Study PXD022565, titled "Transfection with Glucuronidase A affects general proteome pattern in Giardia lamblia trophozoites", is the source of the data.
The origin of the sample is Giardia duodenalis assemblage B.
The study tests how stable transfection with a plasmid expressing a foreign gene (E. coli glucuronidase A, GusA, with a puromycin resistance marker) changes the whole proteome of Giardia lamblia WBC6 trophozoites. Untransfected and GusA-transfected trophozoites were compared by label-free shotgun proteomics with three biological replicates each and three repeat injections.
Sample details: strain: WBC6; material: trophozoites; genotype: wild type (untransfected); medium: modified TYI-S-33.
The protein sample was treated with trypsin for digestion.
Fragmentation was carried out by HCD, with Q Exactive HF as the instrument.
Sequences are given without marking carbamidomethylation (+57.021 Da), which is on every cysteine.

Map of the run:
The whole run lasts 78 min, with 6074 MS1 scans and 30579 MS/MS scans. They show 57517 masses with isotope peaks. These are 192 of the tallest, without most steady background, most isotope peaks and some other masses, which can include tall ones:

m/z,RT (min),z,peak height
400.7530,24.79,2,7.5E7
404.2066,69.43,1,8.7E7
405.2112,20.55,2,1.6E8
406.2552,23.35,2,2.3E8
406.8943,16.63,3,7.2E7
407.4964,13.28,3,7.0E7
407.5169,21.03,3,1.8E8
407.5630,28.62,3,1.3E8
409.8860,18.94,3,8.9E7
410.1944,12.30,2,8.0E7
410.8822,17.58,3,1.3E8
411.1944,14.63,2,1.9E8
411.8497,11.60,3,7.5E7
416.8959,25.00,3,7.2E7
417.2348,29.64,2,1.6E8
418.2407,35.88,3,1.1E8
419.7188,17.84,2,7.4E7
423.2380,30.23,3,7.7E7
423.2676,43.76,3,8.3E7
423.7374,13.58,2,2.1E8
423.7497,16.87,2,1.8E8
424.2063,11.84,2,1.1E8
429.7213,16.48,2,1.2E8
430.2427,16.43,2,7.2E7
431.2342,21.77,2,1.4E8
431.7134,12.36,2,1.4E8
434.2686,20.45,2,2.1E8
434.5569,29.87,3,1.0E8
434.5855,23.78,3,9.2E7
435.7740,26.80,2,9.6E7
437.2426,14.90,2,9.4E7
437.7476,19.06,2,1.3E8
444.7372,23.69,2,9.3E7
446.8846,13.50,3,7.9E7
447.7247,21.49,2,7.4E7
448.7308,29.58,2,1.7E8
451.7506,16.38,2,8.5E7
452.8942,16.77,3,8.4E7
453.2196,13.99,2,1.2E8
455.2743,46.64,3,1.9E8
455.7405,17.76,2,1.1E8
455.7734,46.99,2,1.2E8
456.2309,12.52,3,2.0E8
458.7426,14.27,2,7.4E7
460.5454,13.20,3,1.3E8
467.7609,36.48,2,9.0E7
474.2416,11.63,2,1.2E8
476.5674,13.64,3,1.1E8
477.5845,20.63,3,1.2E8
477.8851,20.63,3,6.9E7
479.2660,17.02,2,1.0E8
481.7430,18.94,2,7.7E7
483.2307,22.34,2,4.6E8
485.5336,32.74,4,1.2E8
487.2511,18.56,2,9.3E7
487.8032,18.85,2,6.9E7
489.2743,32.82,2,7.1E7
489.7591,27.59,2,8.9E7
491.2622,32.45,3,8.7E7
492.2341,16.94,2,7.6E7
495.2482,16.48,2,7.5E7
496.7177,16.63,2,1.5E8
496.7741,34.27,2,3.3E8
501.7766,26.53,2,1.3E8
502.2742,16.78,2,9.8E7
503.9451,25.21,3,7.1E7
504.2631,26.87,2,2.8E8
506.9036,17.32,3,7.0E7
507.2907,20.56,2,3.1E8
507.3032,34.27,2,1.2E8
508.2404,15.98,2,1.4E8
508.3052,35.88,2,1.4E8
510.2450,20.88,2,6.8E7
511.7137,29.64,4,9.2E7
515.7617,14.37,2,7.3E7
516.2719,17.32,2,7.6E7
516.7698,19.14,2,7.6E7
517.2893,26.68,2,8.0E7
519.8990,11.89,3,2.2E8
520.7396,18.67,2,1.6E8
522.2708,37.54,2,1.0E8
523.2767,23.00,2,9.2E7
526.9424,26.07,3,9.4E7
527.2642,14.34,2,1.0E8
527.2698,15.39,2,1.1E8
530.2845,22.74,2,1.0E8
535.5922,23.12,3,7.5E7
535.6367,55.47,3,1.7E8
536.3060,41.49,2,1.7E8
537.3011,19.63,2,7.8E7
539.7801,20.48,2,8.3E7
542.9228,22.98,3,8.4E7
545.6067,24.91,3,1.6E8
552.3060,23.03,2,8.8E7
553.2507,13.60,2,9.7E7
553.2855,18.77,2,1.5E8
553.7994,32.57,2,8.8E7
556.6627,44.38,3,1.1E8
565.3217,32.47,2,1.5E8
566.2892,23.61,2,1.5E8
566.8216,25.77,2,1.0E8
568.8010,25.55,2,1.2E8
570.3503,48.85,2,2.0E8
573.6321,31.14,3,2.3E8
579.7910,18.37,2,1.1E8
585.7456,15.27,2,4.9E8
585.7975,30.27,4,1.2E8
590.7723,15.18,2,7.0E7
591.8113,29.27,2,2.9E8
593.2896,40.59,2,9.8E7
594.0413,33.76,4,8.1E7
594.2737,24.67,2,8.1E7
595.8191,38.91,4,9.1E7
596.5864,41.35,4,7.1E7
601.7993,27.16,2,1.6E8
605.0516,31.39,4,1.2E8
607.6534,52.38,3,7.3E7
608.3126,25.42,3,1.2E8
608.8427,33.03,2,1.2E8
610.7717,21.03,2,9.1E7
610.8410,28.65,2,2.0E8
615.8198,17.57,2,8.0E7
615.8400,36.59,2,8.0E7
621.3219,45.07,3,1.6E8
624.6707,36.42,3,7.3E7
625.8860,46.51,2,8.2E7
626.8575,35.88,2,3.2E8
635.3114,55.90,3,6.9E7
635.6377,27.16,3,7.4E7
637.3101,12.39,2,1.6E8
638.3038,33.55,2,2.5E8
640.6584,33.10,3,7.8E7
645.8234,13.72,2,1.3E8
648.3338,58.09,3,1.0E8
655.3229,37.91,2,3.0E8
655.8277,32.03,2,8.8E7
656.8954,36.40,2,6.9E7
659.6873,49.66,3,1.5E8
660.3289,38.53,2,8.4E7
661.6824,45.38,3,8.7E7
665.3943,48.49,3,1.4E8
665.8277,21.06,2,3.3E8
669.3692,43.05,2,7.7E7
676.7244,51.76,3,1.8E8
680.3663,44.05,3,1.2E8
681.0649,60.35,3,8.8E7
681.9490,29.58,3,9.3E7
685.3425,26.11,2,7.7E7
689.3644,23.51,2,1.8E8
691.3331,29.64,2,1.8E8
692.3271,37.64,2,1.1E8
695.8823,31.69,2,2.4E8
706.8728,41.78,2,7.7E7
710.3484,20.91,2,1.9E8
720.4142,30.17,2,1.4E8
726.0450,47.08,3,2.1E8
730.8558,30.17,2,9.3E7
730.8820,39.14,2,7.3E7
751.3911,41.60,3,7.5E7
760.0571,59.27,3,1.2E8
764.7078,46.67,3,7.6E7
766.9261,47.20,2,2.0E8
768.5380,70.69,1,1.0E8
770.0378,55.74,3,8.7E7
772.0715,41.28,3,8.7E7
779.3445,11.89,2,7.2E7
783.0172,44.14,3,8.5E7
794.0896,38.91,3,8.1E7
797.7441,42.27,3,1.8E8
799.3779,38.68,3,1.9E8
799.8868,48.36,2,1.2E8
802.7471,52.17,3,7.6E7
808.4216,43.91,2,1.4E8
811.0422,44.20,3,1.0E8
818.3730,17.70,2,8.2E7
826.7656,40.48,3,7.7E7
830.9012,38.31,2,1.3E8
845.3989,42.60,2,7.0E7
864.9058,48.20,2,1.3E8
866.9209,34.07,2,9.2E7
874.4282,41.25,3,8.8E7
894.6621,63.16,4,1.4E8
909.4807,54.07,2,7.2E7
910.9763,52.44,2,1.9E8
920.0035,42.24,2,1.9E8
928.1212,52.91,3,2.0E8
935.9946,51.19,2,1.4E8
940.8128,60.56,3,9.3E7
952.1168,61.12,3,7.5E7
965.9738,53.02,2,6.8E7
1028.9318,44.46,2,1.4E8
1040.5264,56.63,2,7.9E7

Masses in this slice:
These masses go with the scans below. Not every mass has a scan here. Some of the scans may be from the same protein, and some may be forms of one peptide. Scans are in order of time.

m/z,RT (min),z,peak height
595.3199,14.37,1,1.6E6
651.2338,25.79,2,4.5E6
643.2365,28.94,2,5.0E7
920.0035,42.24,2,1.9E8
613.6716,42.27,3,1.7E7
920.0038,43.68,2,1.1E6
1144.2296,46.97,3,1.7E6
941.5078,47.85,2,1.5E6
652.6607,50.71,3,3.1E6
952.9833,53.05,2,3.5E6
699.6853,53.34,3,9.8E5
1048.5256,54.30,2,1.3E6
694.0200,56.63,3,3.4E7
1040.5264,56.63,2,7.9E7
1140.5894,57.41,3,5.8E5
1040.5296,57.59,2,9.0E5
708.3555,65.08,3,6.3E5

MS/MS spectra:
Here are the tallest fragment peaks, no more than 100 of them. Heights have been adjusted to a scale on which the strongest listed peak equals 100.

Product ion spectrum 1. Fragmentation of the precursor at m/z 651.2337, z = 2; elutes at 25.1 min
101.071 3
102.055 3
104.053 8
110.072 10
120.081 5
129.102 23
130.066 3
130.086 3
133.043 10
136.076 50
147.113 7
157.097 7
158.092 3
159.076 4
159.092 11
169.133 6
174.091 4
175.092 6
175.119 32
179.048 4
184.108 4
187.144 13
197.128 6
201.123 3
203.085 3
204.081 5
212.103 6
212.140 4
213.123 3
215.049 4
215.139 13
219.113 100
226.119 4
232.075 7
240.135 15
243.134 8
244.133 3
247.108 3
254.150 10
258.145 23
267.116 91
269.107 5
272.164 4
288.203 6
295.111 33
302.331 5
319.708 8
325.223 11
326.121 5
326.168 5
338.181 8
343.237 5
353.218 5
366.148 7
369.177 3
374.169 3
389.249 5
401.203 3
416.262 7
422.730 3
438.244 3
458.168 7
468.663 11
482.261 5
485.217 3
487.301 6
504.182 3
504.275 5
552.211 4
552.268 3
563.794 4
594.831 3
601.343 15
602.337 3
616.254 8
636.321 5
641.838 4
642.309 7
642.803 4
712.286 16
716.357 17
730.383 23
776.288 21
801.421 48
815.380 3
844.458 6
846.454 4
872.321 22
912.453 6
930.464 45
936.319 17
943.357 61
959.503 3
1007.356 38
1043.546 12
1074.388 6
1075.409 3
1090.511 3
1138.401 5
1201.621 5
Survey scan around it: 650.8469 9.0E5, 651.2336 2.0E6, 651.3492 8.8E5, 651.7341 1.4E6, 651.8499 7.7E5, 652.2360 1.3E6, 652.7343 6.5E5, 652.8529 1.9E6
Ions assigned: 104.05: imm M | 133.04: imm C(cam) | 136.08: imm Y | 158.09: y1-NH3 | 175.12: y1 | 267.12: a2 | 295.11: b2 | 338.18: y2 | 366.15: b3 | 468.66: y6^2 | 485.22: y3 | 504.18: y7^2 | 616.25: y4 | 712.29: y5-CH4SO | 776.29: y5 | 872.32: y6-CH4SO | 936.32: y6 | 943.36: y7-CH4SO | 1007.36: y7 | 1138.40: y8
Interpretation: YMACCMM[Oxidation]YR, 90%; or YMACCM[Oxidation]MYR, 5%
Same sequence; the site is what is uncertain.
From: Tubulin alpha chain (QR46_0176, A0A132P0L0)
Likely also present: VGTLEAENAQLR/2 at m/z 650.85, with 157.10: b2 | 258.15: b3 | 288.20: y2 | 416.26: y3 | 487.30: y4 | 601.34: y5 | 730.38: y6 | 801.42: y7 | 930.46: y8 | 1043.55: y9 | 1201.62: y11

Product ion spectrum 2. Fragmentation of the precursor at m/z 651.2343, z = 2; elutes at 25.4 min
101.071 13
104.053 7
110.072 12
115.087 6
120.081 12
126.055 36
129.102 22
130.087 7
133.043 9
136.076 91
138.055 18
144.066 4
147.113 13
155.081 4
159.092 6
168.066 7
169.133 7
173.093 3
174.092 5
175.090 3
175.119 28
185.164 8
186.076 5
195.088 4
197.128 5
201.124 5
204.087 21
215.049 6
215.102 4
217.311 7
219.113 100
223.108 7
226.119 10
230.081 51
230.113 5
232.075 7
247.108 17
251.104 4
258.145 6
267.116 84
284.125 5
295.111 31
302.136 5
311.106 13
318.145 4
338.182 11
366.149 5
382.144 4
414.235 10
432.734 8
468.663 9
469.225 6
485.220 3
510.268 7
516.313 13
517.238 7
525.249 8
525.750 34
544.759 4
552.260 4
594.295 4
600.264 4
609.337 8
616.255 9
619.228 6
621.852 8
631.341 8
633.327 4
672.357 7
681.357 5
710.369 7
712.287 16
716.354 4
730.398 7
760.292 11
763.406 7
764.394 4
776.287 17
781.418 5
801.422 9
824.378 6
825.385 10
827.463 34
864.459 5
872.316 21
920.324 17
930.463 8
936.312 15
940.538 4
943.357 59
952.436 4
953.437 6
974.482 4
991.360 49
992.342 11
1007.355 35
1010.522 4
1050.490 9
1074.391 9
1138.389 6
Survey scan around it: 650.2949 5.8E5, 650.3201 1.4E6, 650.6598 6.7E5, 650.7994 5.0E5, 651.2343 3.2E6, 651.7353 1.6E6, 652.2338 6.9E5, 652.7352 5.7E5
The same precursor as scan 1 and at about the same time. A modification may sit on another residue here, which would move the fragments between the two sites. The peaks in common include that scan's y1, y2, y4, y5, y6, y6^2, y7 and y8.
Ions assigned: 104.05: imm M | 133.04: imm C(cam) | 136.08: imm Y | 175.12: y1 | 267.12: a2 | 295.11: b2 | 338.18: y2 | 366.15: b3 | 468.66: y6^2 | 469.23: y3 | 552.26: y4-CH4SO | 616.26: y4 | 712.29: y5-CH4SO | 776.29: y5 | 872.32: y6-CH4SO | 936.31: y6 | 943.36: y7-CH4SO | 1007.36: y7 | 1074.39: y8-CH4SO | 1138.39: y8
Interpretation: YMACCM[Oxidation]MYR, 65%; or YMACCMM[Oxidation]YR, 35%
Same sequence; the site is what is uncertain.
From: Tubulin alpha chain (QR46_0176, A0A132P0L0)

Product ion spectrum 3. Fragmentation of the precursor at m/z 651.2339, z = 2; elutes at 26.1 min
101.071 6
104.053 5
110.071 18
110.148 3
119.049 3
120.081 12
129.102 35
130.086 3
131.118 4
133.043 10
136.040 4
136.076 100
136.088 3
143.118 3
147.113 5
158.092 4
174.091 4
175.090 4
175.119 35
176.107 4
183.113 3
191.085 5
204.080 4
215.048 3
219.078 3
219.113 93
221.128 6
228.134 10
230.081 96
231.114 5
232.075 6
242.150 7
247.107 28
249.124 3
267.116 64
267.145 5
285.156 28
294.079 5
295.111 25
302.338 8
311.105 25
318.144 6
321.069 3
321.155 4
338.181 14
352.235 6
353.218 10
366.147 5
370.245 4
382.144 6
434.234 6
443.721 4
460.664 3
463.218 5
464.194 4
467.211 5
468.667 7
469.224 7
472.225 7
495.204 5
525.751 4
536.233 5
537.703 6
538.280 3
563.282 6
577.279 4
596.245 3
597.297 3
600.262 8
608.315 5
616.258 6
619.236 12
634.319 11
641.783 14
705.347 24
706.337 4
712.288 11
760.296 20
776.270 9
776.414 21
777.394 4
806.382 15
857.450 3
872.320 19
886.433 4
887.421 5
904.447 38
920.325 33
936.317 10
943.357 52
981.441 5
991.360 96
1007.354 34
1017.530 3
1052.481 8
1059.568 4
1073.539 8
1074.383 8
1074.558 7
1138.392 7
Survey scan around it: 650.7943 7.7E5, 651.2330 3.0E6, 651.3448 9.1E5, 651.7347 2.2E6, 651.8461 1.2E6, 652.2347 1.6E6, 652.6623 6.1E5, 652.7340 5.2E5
The same precursor as scan 1. A modification may sit on another residue here, which would move the fragments between the two sites. Recurring here: scan 1's y1, y2 and y8.
Ions assigned: 104.05: imm M | 133.04: imm C(cam) | 136.08: imm Y | 158.09: y1-NH3 | 175.12: y1 | 247.11: b2-CH4SO | 311.11: b2 | 318.14: b3-CH4SO | 321.16: y2-NH3 | 338.18: y2 | 382.14: b3 | 460.66: y6^2 | 469.22: y3 | 600.26: y4 | 619.24: precursor-CH4SO^2 | 760.30: y5 | 920.33: y6 | 991.36: y7 | 1138.39: y8
Interpretation: YM[Oxidation]ACCMMYR, 99%
From: Tubulin alpha chain (QR46_0176, A0A132P0L0)

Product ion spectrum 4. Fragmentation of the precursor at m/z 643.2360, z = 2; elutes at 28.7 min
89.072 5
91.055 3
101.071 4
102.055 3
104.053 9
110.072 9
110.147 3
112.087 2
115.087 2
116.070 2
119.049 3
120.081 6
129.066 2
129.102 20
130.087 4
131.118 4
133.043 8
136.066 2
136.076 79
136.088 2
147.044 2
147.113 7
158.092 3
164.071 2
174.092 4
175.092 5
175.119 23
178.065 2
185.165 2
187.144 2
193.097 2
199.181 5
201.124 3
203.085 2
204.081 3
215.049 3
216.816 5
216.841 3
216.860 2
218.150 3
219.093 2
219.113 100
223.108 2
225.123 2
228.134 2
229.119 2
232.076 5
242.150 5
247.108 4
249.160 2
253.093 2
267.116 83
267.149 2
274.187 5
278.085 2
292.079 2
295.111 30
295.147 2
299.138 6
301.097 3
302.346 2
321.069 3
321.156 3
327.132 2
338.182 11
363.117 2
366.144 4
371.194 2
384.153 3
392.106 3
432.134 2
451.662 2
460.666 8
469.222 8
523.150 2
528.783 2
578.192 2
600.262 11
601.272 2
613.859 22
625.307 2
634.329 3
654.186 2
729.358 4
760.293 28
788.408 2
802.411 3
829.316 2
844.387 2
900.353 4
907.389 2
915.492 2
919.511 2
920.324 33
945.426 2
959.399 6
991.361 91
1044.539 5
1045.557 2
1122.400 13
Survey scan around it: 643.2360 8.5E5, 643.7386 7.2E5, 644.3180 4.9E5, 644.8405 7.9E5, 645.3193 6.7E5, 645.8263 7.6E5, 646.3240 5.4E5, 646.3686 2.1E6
Against scan 1, this peptide measures about 16.00 Da lighter. The peaks in common include scan 1's b2, b3, y1 and y2. Shifted by that mass, divided by the ion's charge: that scan's y3 to 469.22, y4 to 600.26, y5 to 760.29, y6 to 920.32, y6^2 to 460.67.
Ions assigned: 104.05: imm M | 112.09: imm R-NH3 | 133.04: imm C(cam) | 136.08: imm Y | 158.09: y1-NH3 | 175.09: internal MA-CO | 175.12: y1 | 203.09: internal MA | 204.08: internal AC-CO | 232.08: internal AC | 267.12: a2 | 292.08: internal CM | 295.11: b2 | 321.07: internal CC | 321.16: y2-NH3 | 338.18: y2 | 363.12: internal MAC | 366.14: b3 | 392.11: internal ACC | 460.67: y6^2 | 469.22: y3 | 523.15: internal MACC | 600.26: y4 | 760.29: y5 | 920.32: y6 | 991.36: y7 | 1122.40: y8
Interpretation: YMACCMMYR, 99%
From: Tubulin alpha chain (QR46_0176, A0A132P0L0)

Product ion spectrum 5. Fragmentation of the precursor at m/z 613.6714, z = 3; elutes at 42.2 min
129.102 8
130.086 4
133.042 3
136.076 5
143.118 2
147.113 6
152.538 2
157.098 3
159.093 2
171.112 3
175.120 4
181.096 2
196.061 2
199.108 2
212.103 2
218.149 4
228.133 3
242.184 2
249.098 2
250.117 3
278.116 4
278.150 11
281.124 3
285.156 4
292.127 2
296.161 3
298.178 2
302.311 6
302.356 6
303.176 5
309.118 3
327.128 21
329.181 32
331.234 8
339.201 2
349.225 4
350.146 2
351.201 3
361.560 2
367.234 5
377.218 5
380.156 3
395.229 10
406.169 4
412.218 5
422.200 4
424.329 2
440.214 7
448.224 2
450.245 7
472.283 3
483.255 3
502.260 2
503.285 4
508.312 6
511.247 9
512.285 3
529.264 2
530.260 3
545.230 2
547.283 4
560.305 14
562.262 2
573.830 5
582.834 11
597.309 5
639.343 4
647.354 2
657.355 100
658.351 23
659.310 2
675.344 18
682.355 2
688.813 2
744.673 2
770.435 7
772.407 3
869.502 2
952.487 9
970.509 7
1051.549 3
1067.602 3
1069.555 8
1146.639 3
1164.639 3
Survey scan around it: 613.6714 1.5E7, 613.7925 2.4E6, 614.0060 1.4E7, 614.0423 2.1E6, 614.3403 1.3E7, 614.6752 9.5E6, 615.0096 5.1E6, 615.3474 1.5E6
Ions assigned: 129.10: a2 | 130.09: y1-NH3 | 136.08: imm Y | 143.12: internal GI-CO | 147.11: y1 | 157.10: b2 | 171.11: internal GI | 181.10: internal PT-H2O | 199.11: internal PT | 212.10: internal PGG | 218.15: y2 | 228.13: internal IN | 242.18: a3 | 278.15: internal PPT-H2O | 285.16: internal GIN | 292.13: internal YQ | 296.16: internal PPT | 298.18: internal PTV | 327.13: internal PGGD | 329.18: y7^2 | 331.23: y3 | 367.23: internal VIPG | 377.22: y8-NH3^2 | 395.23: internal PPTV | 406.17: internal NYQ | 440.21: internal PGGDL | 503.29: y5 | 508.31: internal PPTVI | 511.25: internal PGGDLA | 530.26: b5-NH3 | 547.28: b5 | 560.31: y6 | 573.83: y12-H2O^2 | 582.83: y12^2 | 639.34: y7-H2O | 647.35: a6 | 657.36: y7 | 675.34: b6 | 770.44: y8 | 772.41: b7 | 869.50: y9 | 952.49: b9-H2O | 970.51: b9 | 1051.55: b10-H2O | 1067.60: y11 | 1069.56: b10 | 1146.64: y12-H2O | 1164.64: y12
Interpretation: VGINYQPPTVIPGGDLAK, 99%
From: Tubulin alpha chain (QR46_0176, A0A132P0L0)

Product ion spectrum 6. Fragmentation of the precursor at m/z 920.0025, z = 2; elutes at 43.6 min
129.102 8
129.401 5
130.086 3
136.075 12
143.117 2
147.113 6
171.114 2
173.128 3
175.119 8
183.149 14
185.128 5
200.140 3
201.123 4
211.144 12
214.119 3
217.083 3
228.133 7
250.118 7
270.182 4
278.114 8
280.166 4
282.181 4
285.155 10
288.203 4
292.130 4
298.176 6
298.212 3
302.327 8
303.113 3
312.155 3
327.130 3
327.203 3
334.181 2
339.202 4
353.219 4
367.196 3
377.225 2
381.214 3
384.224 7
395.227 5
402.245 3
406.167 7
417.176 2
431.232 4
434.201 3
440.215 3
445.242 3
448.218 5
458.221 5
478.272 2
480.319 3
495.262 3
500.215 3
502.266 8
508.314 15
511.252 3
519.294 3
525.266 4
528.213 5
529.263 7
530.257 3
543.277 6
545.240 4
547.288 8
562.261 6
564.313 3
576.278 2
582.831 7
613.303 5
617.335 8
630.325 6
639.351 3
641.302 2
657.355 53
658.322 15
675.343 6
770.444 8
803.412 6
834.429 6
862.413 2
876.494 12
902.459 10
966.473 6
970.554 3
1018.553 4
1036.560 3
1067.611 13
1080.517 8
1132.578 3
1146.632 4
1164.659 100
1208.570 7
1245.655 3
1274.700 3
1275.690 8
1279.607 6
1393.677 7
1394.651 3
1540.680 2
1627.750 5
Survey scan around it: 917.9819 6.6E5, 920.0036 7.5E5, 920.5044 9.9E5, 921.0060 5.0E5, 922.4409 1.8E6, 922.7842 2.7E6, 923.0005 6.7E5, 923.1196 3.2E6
The same neutral mass as scan 5, in a different charge state. Shared peaks include scan 5's b5, b6, y1, y7, y8, y11, y12 and y12^2.
Ions assigned: 129.10: a2 | 130.09: y1-NH3 | 136.08: imm Y | 143.12: internal GI-CO | 147.11: y1 | 171.11: internal GI | 183.15: internal IP-CO | 185.13: internal LA | 200.14: y2-H2O | 201.12: y2-NH3 | 211.14: internal IP | 228.13: internal IN | 250.12: internal NY-CO | 270.18: b3 | 278.11: internal NY | 280.17: internal PTV-H2O | 285.16: internal GIN | 292.13: internal YQ | 298.18: internal PTV | 327.13: internal PGGD | 367.20: b4-NH3 | 384.22: b4 | 395.23: internal PPTV | 440.22: internal PGGDL | 448.22: internal GINY | 508.31: internal PPTVI | 511.25: internal PGGDLA | 519.29: a5 | 530.26: b5-NH3 | 543.28: y6-NH3 | 547.29: b5 | 582.83: y12^2 | 639.35: y7-H2O | 657.36: y7 | 658.32: b6-NH3 | 675.34: b6 | 770.44: y8 | 970.55: y10 | 1067.61: y11 | 1164.66: y12 | 1274.70: y13-H2O | 1275.69: y13-NH3
Interpretation: VGINYQPPTVIPGGDLAK, 99%
From: Tubulin alpha chain (QR46_0176, A0A132P0L0)

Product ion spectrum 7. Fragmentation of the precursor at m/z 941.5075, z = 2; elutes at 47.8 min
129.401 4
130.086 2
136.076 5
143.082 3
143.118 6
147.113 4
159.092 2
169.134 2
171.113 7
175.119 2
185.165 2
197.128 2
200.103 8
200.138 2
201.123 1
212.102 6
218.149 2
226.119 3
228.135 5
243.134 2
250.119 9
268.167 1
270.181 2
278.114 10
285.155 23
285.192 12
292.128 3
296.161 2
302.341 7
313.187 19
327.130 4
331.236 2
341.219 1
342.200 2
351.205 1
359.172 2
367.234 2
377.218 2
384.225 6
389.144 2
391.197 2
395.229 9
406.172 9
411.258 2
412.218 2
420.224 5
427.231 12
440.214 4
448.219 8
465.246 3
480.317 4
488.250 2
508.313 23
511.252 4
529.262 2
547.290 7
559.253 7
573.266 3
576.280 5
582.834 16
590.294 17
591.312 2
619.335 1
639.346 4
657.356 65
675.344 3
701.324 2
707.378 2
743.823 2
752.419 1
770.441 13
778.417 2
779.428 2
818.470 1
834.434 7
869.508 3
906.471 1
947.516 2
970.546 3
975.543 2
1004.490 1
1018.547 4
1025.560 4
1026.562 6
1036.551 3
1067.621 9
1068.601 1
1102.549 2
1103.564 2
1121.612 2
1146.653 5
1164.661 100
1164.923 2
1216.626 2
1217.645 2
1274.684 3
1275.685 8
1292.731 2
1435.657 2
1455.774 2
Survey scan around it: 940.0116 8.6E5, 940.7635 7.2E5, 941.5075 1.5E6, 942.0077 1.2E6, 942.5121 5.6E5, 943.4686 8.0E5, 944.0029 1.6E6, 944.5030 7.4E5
Relative to scan 5, the neutral mass is about 43.01 Da heavier. Shared peaks include scan 5's y1, y2, y3, y7, y8, y9, y12 and y12^2. Moved by the same mass: that scan's b2 to 200.10, b5 to 590.29.
Ions assigned: 130.09: y1-NH3 | 136.08: imm Y | 143.08: b1 | 143.12: internal GI-CO | 147.11: y1 | 171.11: internal GI | 200.10: b2 | 200.14: y2-H2O | 201.12: y2-NH3 | 212.10: internal PGG | 218.15: y2 | 226.12: internal QP | 228.14: internal IN | 250.12: internal NY-CO | 268.17: internal IPG | 278.11: internal NY | 285.16: internal GIN | 285.19: a3 | 292.13: internal YQ | 296.16: internal PPT | 313.19: b3 | 327.13: internal PGGD | 331.24: y3 | 367.23: internal VIPG | 391.20: internal INY | 395.23: internal PPTV | 406.17: internal NYQ | 411.26: internal PTVI | 427.23: b4 | 440.21: internal PGGDL | 448.22: internal GINY | 508.31: internal PPTVI | 511.25: internal PGGDLA | 573.27: b5-NH3 | 582.83: y12^2 | 590.29: b5 | 639.35: y7-H2O | 657.36: y7 | 701.32: b6-NH3 | 770.44: y8 | 869.51: y9 | 1146.65: y12-H2O | 1164.66: y12 | 1275.69: y13-NH3 | 1292.73: y13 | 1455.77: y14
Interpretation: [Carbamyl]-VGINYQPPTVIPGGDLAK, 90%
From: Tubulin alpha chain (QR46_0176, A0A132P0L0)

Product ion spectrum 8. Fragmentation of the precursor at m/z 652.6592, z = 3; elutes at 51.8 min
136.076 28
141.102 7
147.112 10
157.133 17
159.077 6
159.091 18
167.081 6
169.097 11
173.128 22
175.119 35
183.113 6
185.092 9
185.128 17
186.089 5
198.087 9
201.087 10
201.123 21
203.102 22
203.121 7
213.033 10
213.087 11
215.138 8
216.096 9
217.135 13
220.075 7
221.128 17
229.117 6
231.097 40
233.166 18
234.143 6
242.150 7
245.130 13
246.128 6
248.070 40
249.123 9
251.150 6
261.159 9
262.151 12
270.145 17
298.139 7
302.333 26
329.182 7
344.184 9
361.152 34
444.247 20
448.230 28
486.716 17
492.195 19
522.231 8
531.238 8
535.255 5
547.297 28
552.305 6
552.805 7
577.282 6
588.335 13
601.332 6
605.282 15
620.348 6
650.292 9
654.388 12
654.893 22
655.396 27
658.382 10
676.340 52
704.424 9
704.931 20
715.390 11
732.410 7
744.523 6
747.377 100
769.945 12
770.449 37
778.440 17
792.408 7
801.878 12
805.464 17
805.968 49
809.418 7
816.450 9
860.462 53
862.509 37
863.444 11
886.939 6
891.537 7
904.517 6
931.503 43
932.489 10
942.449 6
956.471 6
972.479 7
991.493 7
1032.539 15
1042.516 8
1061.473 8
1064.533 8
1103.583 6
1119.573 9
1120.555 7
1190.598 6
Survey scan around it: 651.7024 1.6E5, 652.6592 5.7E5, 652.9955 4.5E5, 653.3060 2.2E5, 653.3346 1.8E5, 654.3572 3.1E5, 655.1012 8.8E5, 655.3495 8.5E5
Ions assigned: 159.09: imm W | 175.12: y1 | 220.08: a2 | 248.07: b2 | 262.15: y2 | 361.15: b3 | 448.23: y3 | 547.30: y4 | 676.34: y5 | 747.38: y6 | 860.46: y7 | 931.50: y8 | 1032.54: y9
Interpretation: SCLM[Oxidation]ISNTTAIAEVWSR at M+1, 85%; or SCLM[Oxidation]ISN[Deamidated]TTAIAEVWSR, 5%
The extra dalton could be deamidation or an isotope peak.
From: Tubulin alpha chain (QR46_0176, A0A132P0L0)

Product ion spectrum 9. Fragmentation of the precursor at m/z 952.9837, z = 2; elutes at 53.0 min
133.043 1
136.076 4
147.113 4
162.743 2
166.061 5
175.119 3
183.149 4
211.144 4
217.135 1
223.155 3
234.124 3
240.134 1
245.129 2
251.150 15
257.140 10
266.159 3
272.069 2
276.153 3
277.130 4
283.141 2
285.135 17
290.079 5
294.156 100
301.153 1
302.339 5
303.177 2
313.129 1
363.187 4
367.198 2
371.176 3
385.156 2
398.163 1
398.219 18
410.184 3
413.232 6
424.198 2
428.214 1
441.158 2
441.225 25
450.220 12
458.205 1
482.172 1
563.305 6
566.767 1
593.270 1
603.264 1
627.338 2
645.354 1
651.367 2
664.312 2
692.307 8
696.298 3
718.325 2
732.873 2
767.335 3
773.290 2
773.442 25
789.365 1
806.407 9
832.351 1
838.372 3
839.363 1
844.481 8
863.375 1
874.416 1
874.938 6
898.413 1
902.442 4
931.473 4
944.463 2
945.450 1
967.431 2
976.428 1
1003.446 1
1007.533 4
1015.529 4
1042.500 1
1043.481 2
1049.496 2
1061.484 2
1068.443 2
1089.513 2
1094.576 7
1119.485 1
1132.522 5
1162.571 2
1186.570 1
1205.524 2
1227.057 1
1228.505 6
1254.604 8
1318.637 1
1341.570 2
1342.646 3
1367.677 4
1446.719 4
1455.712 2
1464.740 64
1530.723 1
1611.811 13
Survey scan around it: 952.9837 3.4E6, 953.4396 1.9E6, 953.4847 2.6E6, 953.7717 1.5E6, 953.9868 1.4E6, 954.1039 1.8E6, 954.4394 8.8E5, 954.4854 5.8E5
Ions assigned: 133.04: imm C(cam) | 136.08: imm Y | 147.11: y1 | 183.15: internal PL-CO | 211.14: internal PL | 217.14: internal FP-CO | 245.13: internal FP | 257.14: internal HF-CO | 266.16: a2 | 276.15: y2 | 285.14: internal HF | 294.16: b2 | 363.19: y3 | 371.18: internal PLC | 413.23: a3 | 441.23: b3 | 450.22: y4 | 458.21: internal PLCS | 482.17: internal CSYA | 563.31: y5 | 566.77: b9^2 | 627.34: internal PIISSE | 651.37: b5 | 692.31: internal PLCSYA | 732.87: y13^2 | 773.44: y7 | 806.41: y14^2 | 844.48: y8 | 874.94: y15^2 | 898.41: b7 | 944.46: precursor-NH3^2 | 1007.53: y9 | 1043.48: b8-H2O | 1061.48: b8 | 1094.58: y10 | 1132.52: b9 | 1254.60: y11 | 1342.65: b11 | 1367.68: y12 | 1446.72: y13-H2O | 1464.74: y13 | 1611.81: y14
Interpretation: [Carbamyl]-IHFPLCSYAPIISSEK, 80%
From: Tubulin alpha chain (QR46_0176, A0A132P0L0), if the peptide is right

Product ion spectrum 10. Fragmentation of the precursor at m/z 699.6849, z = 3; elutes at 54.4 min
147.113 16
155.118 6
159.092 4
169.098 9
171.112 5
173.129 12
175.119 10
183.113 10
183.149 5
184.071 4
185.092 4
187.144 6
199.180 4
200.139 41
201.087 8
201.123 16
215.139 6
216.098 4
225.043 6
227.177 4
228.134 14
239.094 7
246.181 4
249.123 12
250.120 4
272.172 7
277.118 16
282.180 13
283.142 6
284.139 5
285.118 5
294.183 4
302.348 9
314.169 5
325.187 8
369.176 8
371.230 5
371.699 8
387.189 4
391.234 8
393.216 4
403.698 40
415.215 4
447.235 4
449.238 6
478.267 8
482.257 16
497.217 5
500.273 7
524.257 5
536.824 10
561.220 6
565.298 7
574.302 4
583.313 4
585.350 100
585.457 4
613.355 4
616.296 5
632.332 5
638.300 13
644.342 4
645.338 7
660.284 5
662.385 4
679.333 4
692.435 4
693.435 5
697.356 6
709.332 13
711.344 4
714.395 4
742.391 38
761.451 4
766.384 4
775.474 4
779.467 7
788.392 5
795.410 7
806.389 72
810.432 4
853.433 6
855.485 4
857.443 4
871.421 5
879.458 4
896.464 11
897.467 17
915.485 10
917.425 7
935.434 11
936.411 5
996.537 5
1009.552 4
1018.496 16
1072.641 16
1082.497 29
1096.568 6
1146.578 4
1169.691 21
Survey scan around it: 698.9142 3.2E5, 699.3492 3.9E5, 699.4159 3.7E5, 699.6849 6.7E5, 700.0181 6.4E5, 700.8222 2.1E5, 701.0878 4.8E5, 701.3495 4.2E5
Ions assigned: 147.11: y1 | 173.13: a2 | 183.11: b2-H2O | 201.12: b2 | 246.18: y2 | 282.18: b3-H2O | 283.14: internal PAN | 314.17: internal AEL | 371.23: b4 | 371.70: y7-CH4SO^2 | 387.19: internal SVAE | 393.22: y3 | 403.70: y7^2 | 482.26: b5-H2O | 500.27: b5 | 524.26: y4 | 574.30: y5-CH4SO | 613.36: b6 | 638.30: y5 | 645.34: y6-CH4SO | 660.28: internal PANMM[Oxidation]V | 709.33: y6 | 714.40: b7 | 742.39: y7-CH4SO | 806.39: y7 | 810.43: b8-H2O | 897.47: b9-H2O | 915.49: b9 | 917.43: y8-H2O | 935.43: y8 | 996.54: b10-H2O | 1018.50: y9-CH4SO | 1082.50: y9
Interpretation: LSVAELTNSVFEPANMM[Oxidation]VK at M+1, 90%; or LSVAELTNSVFEPANM[Oxidation]MVK at M+1, 5%
Same sequence; the site is what is uncertain.
From: Tubulin alpha chain (QR46_0176, A0A132P0L0)

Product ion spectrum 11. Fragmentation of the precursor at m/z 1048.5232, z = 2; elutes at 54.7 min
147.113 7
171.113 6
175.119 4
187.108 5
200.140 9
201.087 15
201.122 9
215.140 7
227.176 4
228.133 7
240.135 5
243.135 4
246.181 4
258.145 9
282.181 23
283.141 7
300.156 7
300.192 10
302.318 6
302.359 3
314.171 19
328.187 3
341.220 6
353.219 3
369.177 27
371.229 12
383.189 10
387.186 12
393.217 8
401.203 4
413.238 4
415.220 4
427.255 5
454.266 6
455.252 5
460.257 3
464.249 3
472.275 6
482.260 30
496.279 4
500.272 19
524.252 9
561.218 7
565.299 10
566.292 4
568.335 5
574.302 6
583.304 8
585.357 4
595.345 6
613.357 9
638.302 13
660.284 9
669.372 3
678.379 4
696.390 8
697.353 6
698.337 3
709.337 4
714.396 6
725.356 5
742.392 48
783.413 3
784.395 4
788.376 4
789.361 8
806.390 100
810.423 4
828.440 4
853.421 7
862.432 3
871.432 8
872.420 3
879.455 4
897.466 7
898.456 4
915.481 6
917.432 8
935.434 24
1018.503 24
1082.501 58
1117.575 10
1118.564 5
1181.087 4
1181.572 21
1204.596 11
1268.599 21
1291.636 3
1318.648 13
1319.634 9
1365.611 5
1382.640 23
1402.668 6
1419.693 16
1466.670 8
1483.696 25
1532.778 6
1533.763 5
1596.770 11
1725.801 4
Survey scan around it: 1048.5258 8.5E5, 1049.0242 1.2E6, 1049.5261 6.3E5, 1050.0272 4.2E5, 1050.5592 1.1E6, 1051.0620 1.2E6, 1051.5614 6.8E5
Ions assigned: 147.11: y1 | 171.11: internal VA | 187.11: internal SV | 201.09: internal AE | 201.12: b2 | 215.14: internal LT | 240.14: internal SVA-H2O | 243.14: internal EL | 246.18: y2 | 258.15: internal SVA | 282.18: b3-H2O | 283.14: internal PAN | 300.16: internal VAE | 300.19: b3 | 314.17: internal AEL | 353.22: b4-H2O | 371.23: b4 | 387.19: internal SVAE | 393.22: y3 | 413.24: internal VAEL | 415.22: internal AELT | 460.26: y4-CH4SO | 472.28: a5 | 482.26: b5-H2O | 500.27: b5 | 524.25: y4 | 561.22: internal PANMM[Oxidation] | 574.30: y5-CH4SO | 585.36: a6 | 595.35: b6-H2O | 613.36: b6 | 638.30: y5 | 660.28: internal PANMM[Oxidation]V | 696.39: b7-H2O | 709.34: y6 | 714.40: b7 | 742.39: y7-CH4SO | 789.36: y7-NH3 | 806.39: y7 | 810.42: b8-H2O | 828.44: b8 | 871.43: y8-CH4SO | 897.47: b9-H2O | 898.46: b9-NH3 | 915.48: b9 | 917.43: y8-H2O | 935.43: y8 | 1018.50: y9-CH4SO | 1082.50: y9 | 1117.58: y10-CH4SO | 1181.57: y10 | 1204.60: y11-CH4SO | 1268.60: y11 | 1318.65: y12-CH4SO | 1365.61: y12-NH3 | 1382.64: y12 | 1419.69: y13-CH4SO | 1466.67: y13-NH3 | 1483.70: y13 | 1532.78: y14-CH4SO | 1596.77: y14 | 1725.80: y15
Interpretation: LSVAELTNSVFEPANMM[Oxidation]VK, 95%
From: Tubulin alpha chain (QR46_0176, A0A132P0L0)

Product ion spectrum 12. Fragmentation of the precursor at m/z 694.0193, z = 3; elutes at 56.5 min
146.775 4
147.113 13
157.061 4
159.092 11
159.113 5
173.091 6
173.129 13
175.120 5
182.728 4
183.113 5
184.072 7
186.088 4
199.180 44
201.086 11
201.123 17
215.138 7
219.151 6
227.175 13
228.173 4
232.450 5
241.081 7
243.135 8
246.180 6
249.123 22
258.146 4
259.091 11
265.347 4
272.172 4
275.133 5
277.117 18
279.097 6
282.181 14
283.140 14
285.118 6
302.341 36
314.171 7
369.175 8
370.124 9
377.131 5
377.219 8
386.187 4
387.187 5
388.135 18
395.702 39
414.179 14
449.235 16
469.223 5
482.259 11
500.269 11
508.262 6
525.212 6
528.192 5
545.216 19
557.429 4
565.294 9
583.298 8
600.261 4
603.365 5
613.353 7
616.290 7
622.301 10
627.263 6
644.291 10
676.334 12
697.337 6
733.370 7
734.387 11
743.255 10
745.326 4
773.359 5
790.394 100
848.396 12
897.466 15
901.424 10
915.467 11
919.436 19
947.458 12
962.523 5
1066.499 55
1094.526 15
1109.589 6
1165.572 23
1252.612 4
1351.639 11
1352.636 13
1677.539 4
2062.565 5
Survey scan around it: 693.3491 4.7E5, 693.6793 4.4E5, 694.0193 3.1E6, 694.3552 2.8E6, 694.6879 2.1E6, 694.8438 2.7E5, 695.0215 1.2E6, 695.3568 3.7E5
Relative to scan 11, the neutral mass is about 16.00 Da lighter. Shared peaks include that scan's b2, b5, b6, b9, y1 and y2. Shifted by that mass: scan 11's y3 to 377.22, y4 to 508.26, y5 to 622.30, y7 to 790.39, y8 to 919.44.
Ions assigned: 147.11: y1 | 173.09: internal AE-CO | 173.13: a2 | 183.11: b2-H2O | 186.09: internal AN | 201.09: internal AE | 201.12: b2 | 215.14: internal LT | 243.14: internal EL | 246.18: y2 | 249.12: internal FE-CO | 258.15: internal SVA | 277.12: internal FE | 282.18: b3-H2O | 283.14: internal PAN | 314.17: internal AEL | 377.13: internal NMM | 377.22: y3 | 387.19: y7-NH3^2 | 395.70: y7^2 | 414.18: internal PANM | 482.26: b5-H2O | 500.27: b5 | 508.26: y4 | 545.22: internal PANMM | 583.30: y10^2 | 613.35: b6 | 622.30: y5 | 644.29: internal PANMMV | 773.36: y7-NH3 | 790.39: y7 | 897.47: b9-H2O | 901.42: y8-H2O | 915.47: b9 | 919.44: y8 | 1066.50: y9 | 1165.57: y10 | 1252.61: y11
Interpretation: LSVAELTNSVFEPANMMVK, 99%
From: Tubulin alpha chain (QR46_0176, A0A132P0L0)

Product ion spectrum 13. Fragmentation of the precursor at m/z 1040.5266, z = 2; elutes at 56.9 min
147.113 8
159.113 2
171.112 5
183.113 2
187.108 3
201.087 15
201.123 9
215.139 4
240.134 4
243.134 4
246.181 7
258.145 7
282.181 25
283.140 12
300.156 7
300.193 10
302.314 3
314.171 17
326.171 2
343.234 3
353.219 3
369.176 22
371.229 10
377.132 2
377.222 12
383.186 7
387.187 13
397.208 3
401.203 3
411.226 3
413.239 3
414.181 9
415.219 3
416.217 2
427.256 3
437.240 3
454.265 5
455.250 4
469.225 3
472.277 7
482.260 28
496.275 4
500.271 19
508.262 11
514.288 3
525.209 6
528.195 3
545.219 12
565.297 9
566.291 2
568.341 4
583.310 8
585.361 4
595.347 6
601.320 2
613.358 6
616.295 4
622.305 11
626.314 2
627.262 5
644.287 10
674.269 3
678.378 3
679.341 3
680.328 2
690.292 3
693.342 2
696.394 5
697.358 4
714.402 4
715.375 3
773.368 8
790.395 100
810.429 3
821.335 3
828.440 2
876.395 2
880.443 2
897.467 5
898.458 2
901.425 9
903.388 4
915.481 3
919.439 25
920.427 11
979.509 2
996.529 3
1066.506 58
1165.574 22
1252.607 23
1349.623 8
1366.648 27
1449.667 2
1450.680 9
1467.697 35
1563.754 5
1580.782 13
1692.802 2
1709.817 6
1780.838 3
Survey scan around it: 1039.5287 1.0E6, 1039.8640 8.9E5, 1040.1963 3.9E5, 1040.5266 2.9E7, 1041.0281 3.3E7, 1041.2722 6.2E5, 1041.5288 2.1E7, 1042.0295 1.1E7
Same neutral mass as scan 12, at another charge and at about the same time. Shared peaks include that scan's y3, y4, y5, y7, y8, y9, y10 and y11.
Ions assigned: 147.11: y1 | 159.11: internal SV-CO | 171.11: internal VA | 183.11: b2-H2O | 187.11: internal SV | 201.09: internal AE | 201.12: b2 | 215.14: internal LT | 240.13: internal SVA-H2O | 243.13: internal EL | 246.18: y2 | 258.15: internal SVA | 282.18: b3-H2O | 283.14: internal PAN | 300.16: internal VAE | 300.19: b3 | 314.17: internal AEL | 343.23: a4 | 353.22: b4-H2O | 371.23: b4 | 377.13: internal NMM | 377.22: y3 | 387.19: internal SVAE | 413.24: internal VAEL | 414.18: internal PANM | 415.22: internal AELT | 416.22: internal LTNS | 472.28: a5 | 482.26: b5-H2O | 500.27: b5 | 508.26: y4 | 545.22: internal PANMM | 585.36: a6 | 595.35: b6-H2O | 613.36: b6 | 622.31: y5 | 644.29: internal PANMMV | 693.34: y6 | 696.39: b7-H2O | 714.40: b7 | 773.37: y7-NH3 | 790.40: y7 | 810.43: b8-H2O | 828.44: b8 | 897.47: b9-H2O | 898.46: b9-NH3 | 901.43: y8-H2O | 915.48: b9 | 919.44: y8 | 996.53: b10-H2O | 1066.51: y9 | 1165.57: y10 | 1252.61: y11 | 1349.62: y12-NH3 | 1366.65: y12 | 1450.68: y13-NH3 | 1467.70: y13 | 1563.75: y14-NH3 | 1580.78: y14 | 1692.80: y15-NH3 | 1709.82: y15
Interpretation: LSVAELTNSVFEPANMMVK, 99%
From: Tubulin alpha chain (QR46_0176, A0A132P0L0)

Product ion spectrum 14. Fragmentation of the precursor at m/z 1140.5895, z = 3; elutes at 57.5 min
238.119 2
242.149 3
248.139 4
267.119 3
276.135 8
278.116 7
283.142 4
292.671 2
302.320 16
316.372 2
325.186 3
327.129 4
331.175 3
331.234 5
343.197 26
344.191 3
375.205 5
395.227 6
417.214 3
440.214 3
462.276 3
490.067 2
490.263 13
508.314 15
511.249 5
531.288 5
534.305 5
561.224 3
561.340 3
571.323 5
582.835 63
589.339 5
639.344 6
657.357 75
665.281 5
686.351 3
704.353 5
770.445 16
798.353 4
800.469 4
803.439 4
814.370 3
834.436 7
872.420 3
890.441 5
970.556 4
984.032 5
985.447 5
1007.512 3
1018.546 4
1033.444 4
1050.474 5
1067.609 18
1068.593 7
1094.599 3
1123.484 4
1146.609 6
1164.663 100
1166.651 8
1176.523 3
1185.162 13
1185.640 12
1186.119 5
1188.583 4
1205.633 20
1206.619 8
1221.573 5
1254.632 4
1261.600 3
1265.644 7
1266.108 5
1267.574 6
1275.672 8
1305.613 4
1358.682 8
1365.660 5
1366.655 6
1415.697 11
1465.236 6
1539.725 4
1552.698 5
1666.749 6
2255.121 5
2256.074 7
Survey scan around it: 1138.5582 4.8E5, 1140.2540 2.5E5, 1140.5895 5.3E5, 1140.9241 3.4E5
Ions assigned: 242.15: internal IQ | 248.14: internal QF-CO | 276.14: internal QF | 325.19: b3-H2O | 327.13: internal PGGD | 331.23: y3 | 343.20: b3 | 375.21: internal QFV | 395.23: internal PPTV | 440.21: internal PGGDL | 490.26: b4 | 508.31: internal PPTVI | 511.25: internal PGGDLA | 534.31: y11^2 | 561.34: a5 | 571.32: b5-H2O | 582.84: y12^2 | 589.34: b5 | 639.34: y7-H2O | 657.36: y7 | 686.35: b6-H2O | 704.35: b6 | 770.45: y8 | 872.42: b7-H2O | 890.44: b7 | 970.56: y10 | 1033.44: b8-NH3 | 1050.47: b8 | 1067.61: y11 | 1164.66: y12 | 1185.64: y23^2 | 1265.64: y24^2 | 1305.61: b11 | 1358.68: y25^2 | 2256.07: b19
Interpretation: TIQFVDWCPTGFKVGIN[Deamidated]YQPPTVIPGGDLAK, 45%; or TIQFVDWCPTGFKVGINYQPPTVIPGGDLAK at M+1, 40%; or TIQFVDWCPTGFKVGINYQ[Deamidated]PPTVIPGGDLAK, 5%
The extra dalton could be deamidation or an isotope peak.
From: Tubulin alpha chain (QR46_0176, A0A132P0L0)

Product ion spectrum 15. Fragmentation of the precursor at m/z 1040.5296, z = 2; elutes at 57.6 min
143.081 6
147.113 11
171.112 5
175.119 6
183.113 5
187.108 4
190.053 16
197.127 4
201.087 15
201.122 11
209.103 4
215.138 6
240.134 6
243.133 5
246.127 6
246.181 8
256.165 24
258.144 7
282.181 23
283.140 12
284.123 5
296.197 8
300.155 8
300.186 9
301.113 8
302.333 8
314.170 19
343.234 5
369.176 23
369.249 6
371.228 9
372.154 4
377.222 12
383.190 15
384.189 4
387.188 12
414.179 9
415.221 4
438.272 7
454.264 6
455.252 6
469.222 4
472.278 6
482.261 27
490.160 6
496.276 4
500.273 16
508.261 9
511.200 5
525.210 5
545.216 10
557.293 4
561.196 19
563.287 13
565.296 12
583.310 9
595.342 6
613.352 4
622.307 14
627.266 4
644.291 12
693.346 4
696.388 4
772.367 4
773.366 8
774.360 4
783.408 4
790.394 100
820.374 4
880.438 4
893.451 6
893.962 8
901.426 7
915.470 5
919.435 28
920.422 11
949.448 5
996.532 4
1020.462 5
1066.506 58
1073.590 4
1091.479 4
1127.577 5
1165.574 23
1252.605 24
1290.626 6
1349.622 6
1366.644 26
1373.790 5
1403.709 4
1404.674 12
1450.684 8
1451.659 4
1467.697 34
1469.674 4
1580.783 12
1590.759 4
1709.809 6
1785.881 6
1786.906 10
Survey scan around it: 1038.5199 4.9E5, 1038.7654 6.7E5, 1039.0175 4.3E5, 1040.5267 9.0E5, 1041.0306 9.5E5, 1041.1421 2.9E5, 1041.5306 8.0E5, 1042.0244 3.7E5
Same precursor as scan 13. Recurring here: scan 13's y8, y9, y10, y11, y12, y13, y14 and y15.
Ions assigned: 147.11: y1 | 171.11: internal VA | 183.11: b2-H2O | 187.11: internal SV | 197.13: internal LT-H2O | 201.09: internal AE | 201.12: b2 | 215.14: internal LT | 240.13: internal SVA-H2O | 243.13: internal EL | 246.18: y2 | 258.14: internal SVA | 282.18: b3-H2O | 283.14: internal PAN | 300.16: internal VAE | 314.17: internal AEL | 343.23: a4 | 371.23: b4 | 377.22: y3 | 387.19: internal SVAE | 414.18: internal PANM | 415.22: internal AELT | 472.28: a5 | 482.26: b5-H2O | 500.27: b5 | 508.26: y4 | 595.34: b6-H2O | 613.35: b6 | 622.31: y5 | 644.29: internal PANMMV | 693.35: y6 | 696.39: b7-H2O | 773.37: y7-NH3 | 790.39: y7 | 901.43: y8-H2O | 915.47: b9 | 919.44: y8 | 996.53: b10-H2O | 1066.51: y9 | 1165.57: y10 | 1252.61: y11 | 1349.62: y12-NH3 | 1366.64: y12 | 1450.68: y13-NH3 | 1467.70: y13 | 1580.78: y14 | 1709.81: y15
Interpretation: LSVAELTNSVFEPANMMVK, 99%
From: Tubulin alpha chain (QR46_0176, A0A132P0L0)

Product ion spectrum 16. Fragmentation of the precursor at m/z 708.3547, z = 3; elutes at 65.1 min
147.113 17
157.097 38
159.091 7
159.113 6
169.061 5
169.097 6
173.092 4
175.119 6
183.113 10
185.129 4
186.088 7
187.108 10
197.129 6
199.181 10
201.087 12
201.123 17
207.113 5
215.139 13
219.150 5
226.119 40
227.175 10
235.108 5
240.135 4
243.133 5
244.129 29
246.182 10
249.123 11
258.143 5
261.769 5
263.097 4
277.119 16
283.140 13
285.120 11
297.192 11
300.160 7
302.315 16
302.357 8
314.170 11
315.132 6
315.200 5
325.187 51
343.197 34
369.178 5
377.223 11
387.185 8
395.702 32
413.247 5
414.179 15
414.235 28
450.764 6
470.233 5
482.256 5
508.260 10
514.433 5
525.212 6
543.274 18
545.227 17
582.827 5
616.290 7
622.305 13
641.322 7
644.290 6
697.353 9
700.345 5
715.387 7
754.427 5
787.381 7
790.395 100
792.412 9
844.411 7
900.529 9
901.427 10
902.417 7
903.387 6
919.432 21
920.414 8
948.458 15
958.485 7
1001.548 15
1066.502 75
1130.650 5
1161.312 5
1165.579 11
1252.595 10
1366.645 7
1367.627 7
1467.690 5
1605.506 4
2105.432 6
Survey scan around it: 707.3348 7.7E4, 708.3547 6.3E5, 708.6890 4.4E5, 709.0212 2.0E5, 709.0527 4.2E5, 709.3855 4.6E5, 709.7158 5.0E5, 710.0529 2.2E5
Against scan 15, the neutral mass is about 43.00 Da heavier. The peaks in common include that scan's y5, y7, y8, y9, y10, y11, y12 and y13. Moved by the same mass: scan 15's b4 to 414.24, b5 to 543.27, b9 to 958.49.
Ions assigned: 147.11: y1 | 157.10: b1 | 159.11: internal SV-CO | 169.10: internal PA | 173.09: internal AE-CO | 186.09: internal AN | 187.11: internal SV | 197.13: internal LT-H2O | 201.09: internal AE | 215.14: internal LT | 226.12: b2-H2O | 240.14: internal SVA-H2O | 243.13: internal EL | 244.13: b2 | 246.18: y2 | 249.12: internal FE-CO | 258.14: internal SVA | 277.12: internal FE | 283.14: internal PAN | 314.17: internal AEL | 315.20: a3 | 325.19: b3-H2O | 343.20: b3 | 377.22: y3 | 387.19: y7-NH3^2 | 395.70: y7^2 | 414.18: internal PANM | 414.24: b4 | 508.26: y4 | 543.27: b5 | 622.31: y5 | 644.29: internal PANMMV | 790.40: y7 | 901.43: y8-H2O | 902.42: y8-NH3 | 919.43: y8 | 958.49: b9 | 1066.50: y9 | 1165.58: y10 | 1252.60: y11 | 1366.65: y12 | 1467.69: y13
Interpretation: [Carbamyl]-LSVAELTNSVFEPANMMVK, 90%
From: Tubulin alpha chain (QR46_0176, A0A132P0L0)

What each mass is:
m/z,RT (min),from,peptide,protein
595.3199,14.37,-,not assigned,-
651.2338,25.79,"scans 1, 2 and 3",YM[Oxidation]ACCMMYR,Tubulin alpha chain (A0A132P0L0)
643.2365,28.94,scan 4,YMACCMMYR,Tubulin alpha chain (A0A132P0L0)
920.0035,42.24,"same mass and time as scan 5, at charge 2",VGINYQPPTVIPGGDLAK,Tubulin alpha chain (A0A132P0L0)
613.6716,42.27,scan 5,VGINYQPPTVIPGGDLAK,Tubulin alpha chain (A0A132P0L0)
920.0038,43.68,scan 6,VGINYQPPTVIPGGDLAK,Tubulin alpha chain (A0A132P0L0)
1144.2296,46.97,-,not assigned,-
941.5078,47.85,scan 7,[Carbamyl]-VGINYQPPTVIPGGDLAK,Tubulin alpha chain (A0A132P0L0)
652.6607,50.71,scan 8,SCLM[Oxidation]ISNTTAIAEVWSR at M+1,Tubulin alpha chain (A0A132P0L0)
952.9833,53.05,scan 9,[Carbamyl]-IHFPLCSYAPIISSEK (uncertain),"Tubulin alpha chain (A0A132P0L0), if the peptide is right"
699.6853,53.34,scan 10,LSVAELTNSVFEPANMM[Oxidation]VK at M+1 (site uncertain),Tubulin alpha chain (A0A132P0L0)
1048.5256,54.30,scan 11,LSVAELTNSVFEPANMM[Oxidation]VK,Tubulin alpha chain (A0A132P0L0)
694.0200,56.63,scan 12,LSVAELTNSVFEPANMMVK,Tubulin alpha chain (A0A132P0L0)
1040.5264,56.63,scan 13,LSVAELTNSVFEPANMMVK,Tubulin alpha chain (A0A132P0L0)
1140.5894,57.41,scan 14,TIQFVDWCPTGFKVGIN[Deamidated]YQPPTVIPGGDLAK (uncertain),Tubulin alpha chain (A0A132P0L0)
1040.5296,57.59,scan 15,LSVAELTNSVFEPANMMVK,Tubulin alpha chain (A0A132P0L0)
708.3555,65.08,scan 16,[Carbamyl]-LSVAELTNSVFEPANMMVK,Tubulin alpha chain (A0A132P0L0)

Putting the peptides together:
- Scans 1, 2, 3, 4, 5, 6, 7, 8, 10, 11, 12, 13, 14, 15 and 16: 5 peptides of Tubulin alpha chain (QR46_0176, A0A132P0L0). These scans cover residues 293-311, 319-327, 347-377 and 381-397 of its 461 residues. Scan 9 may belong here too.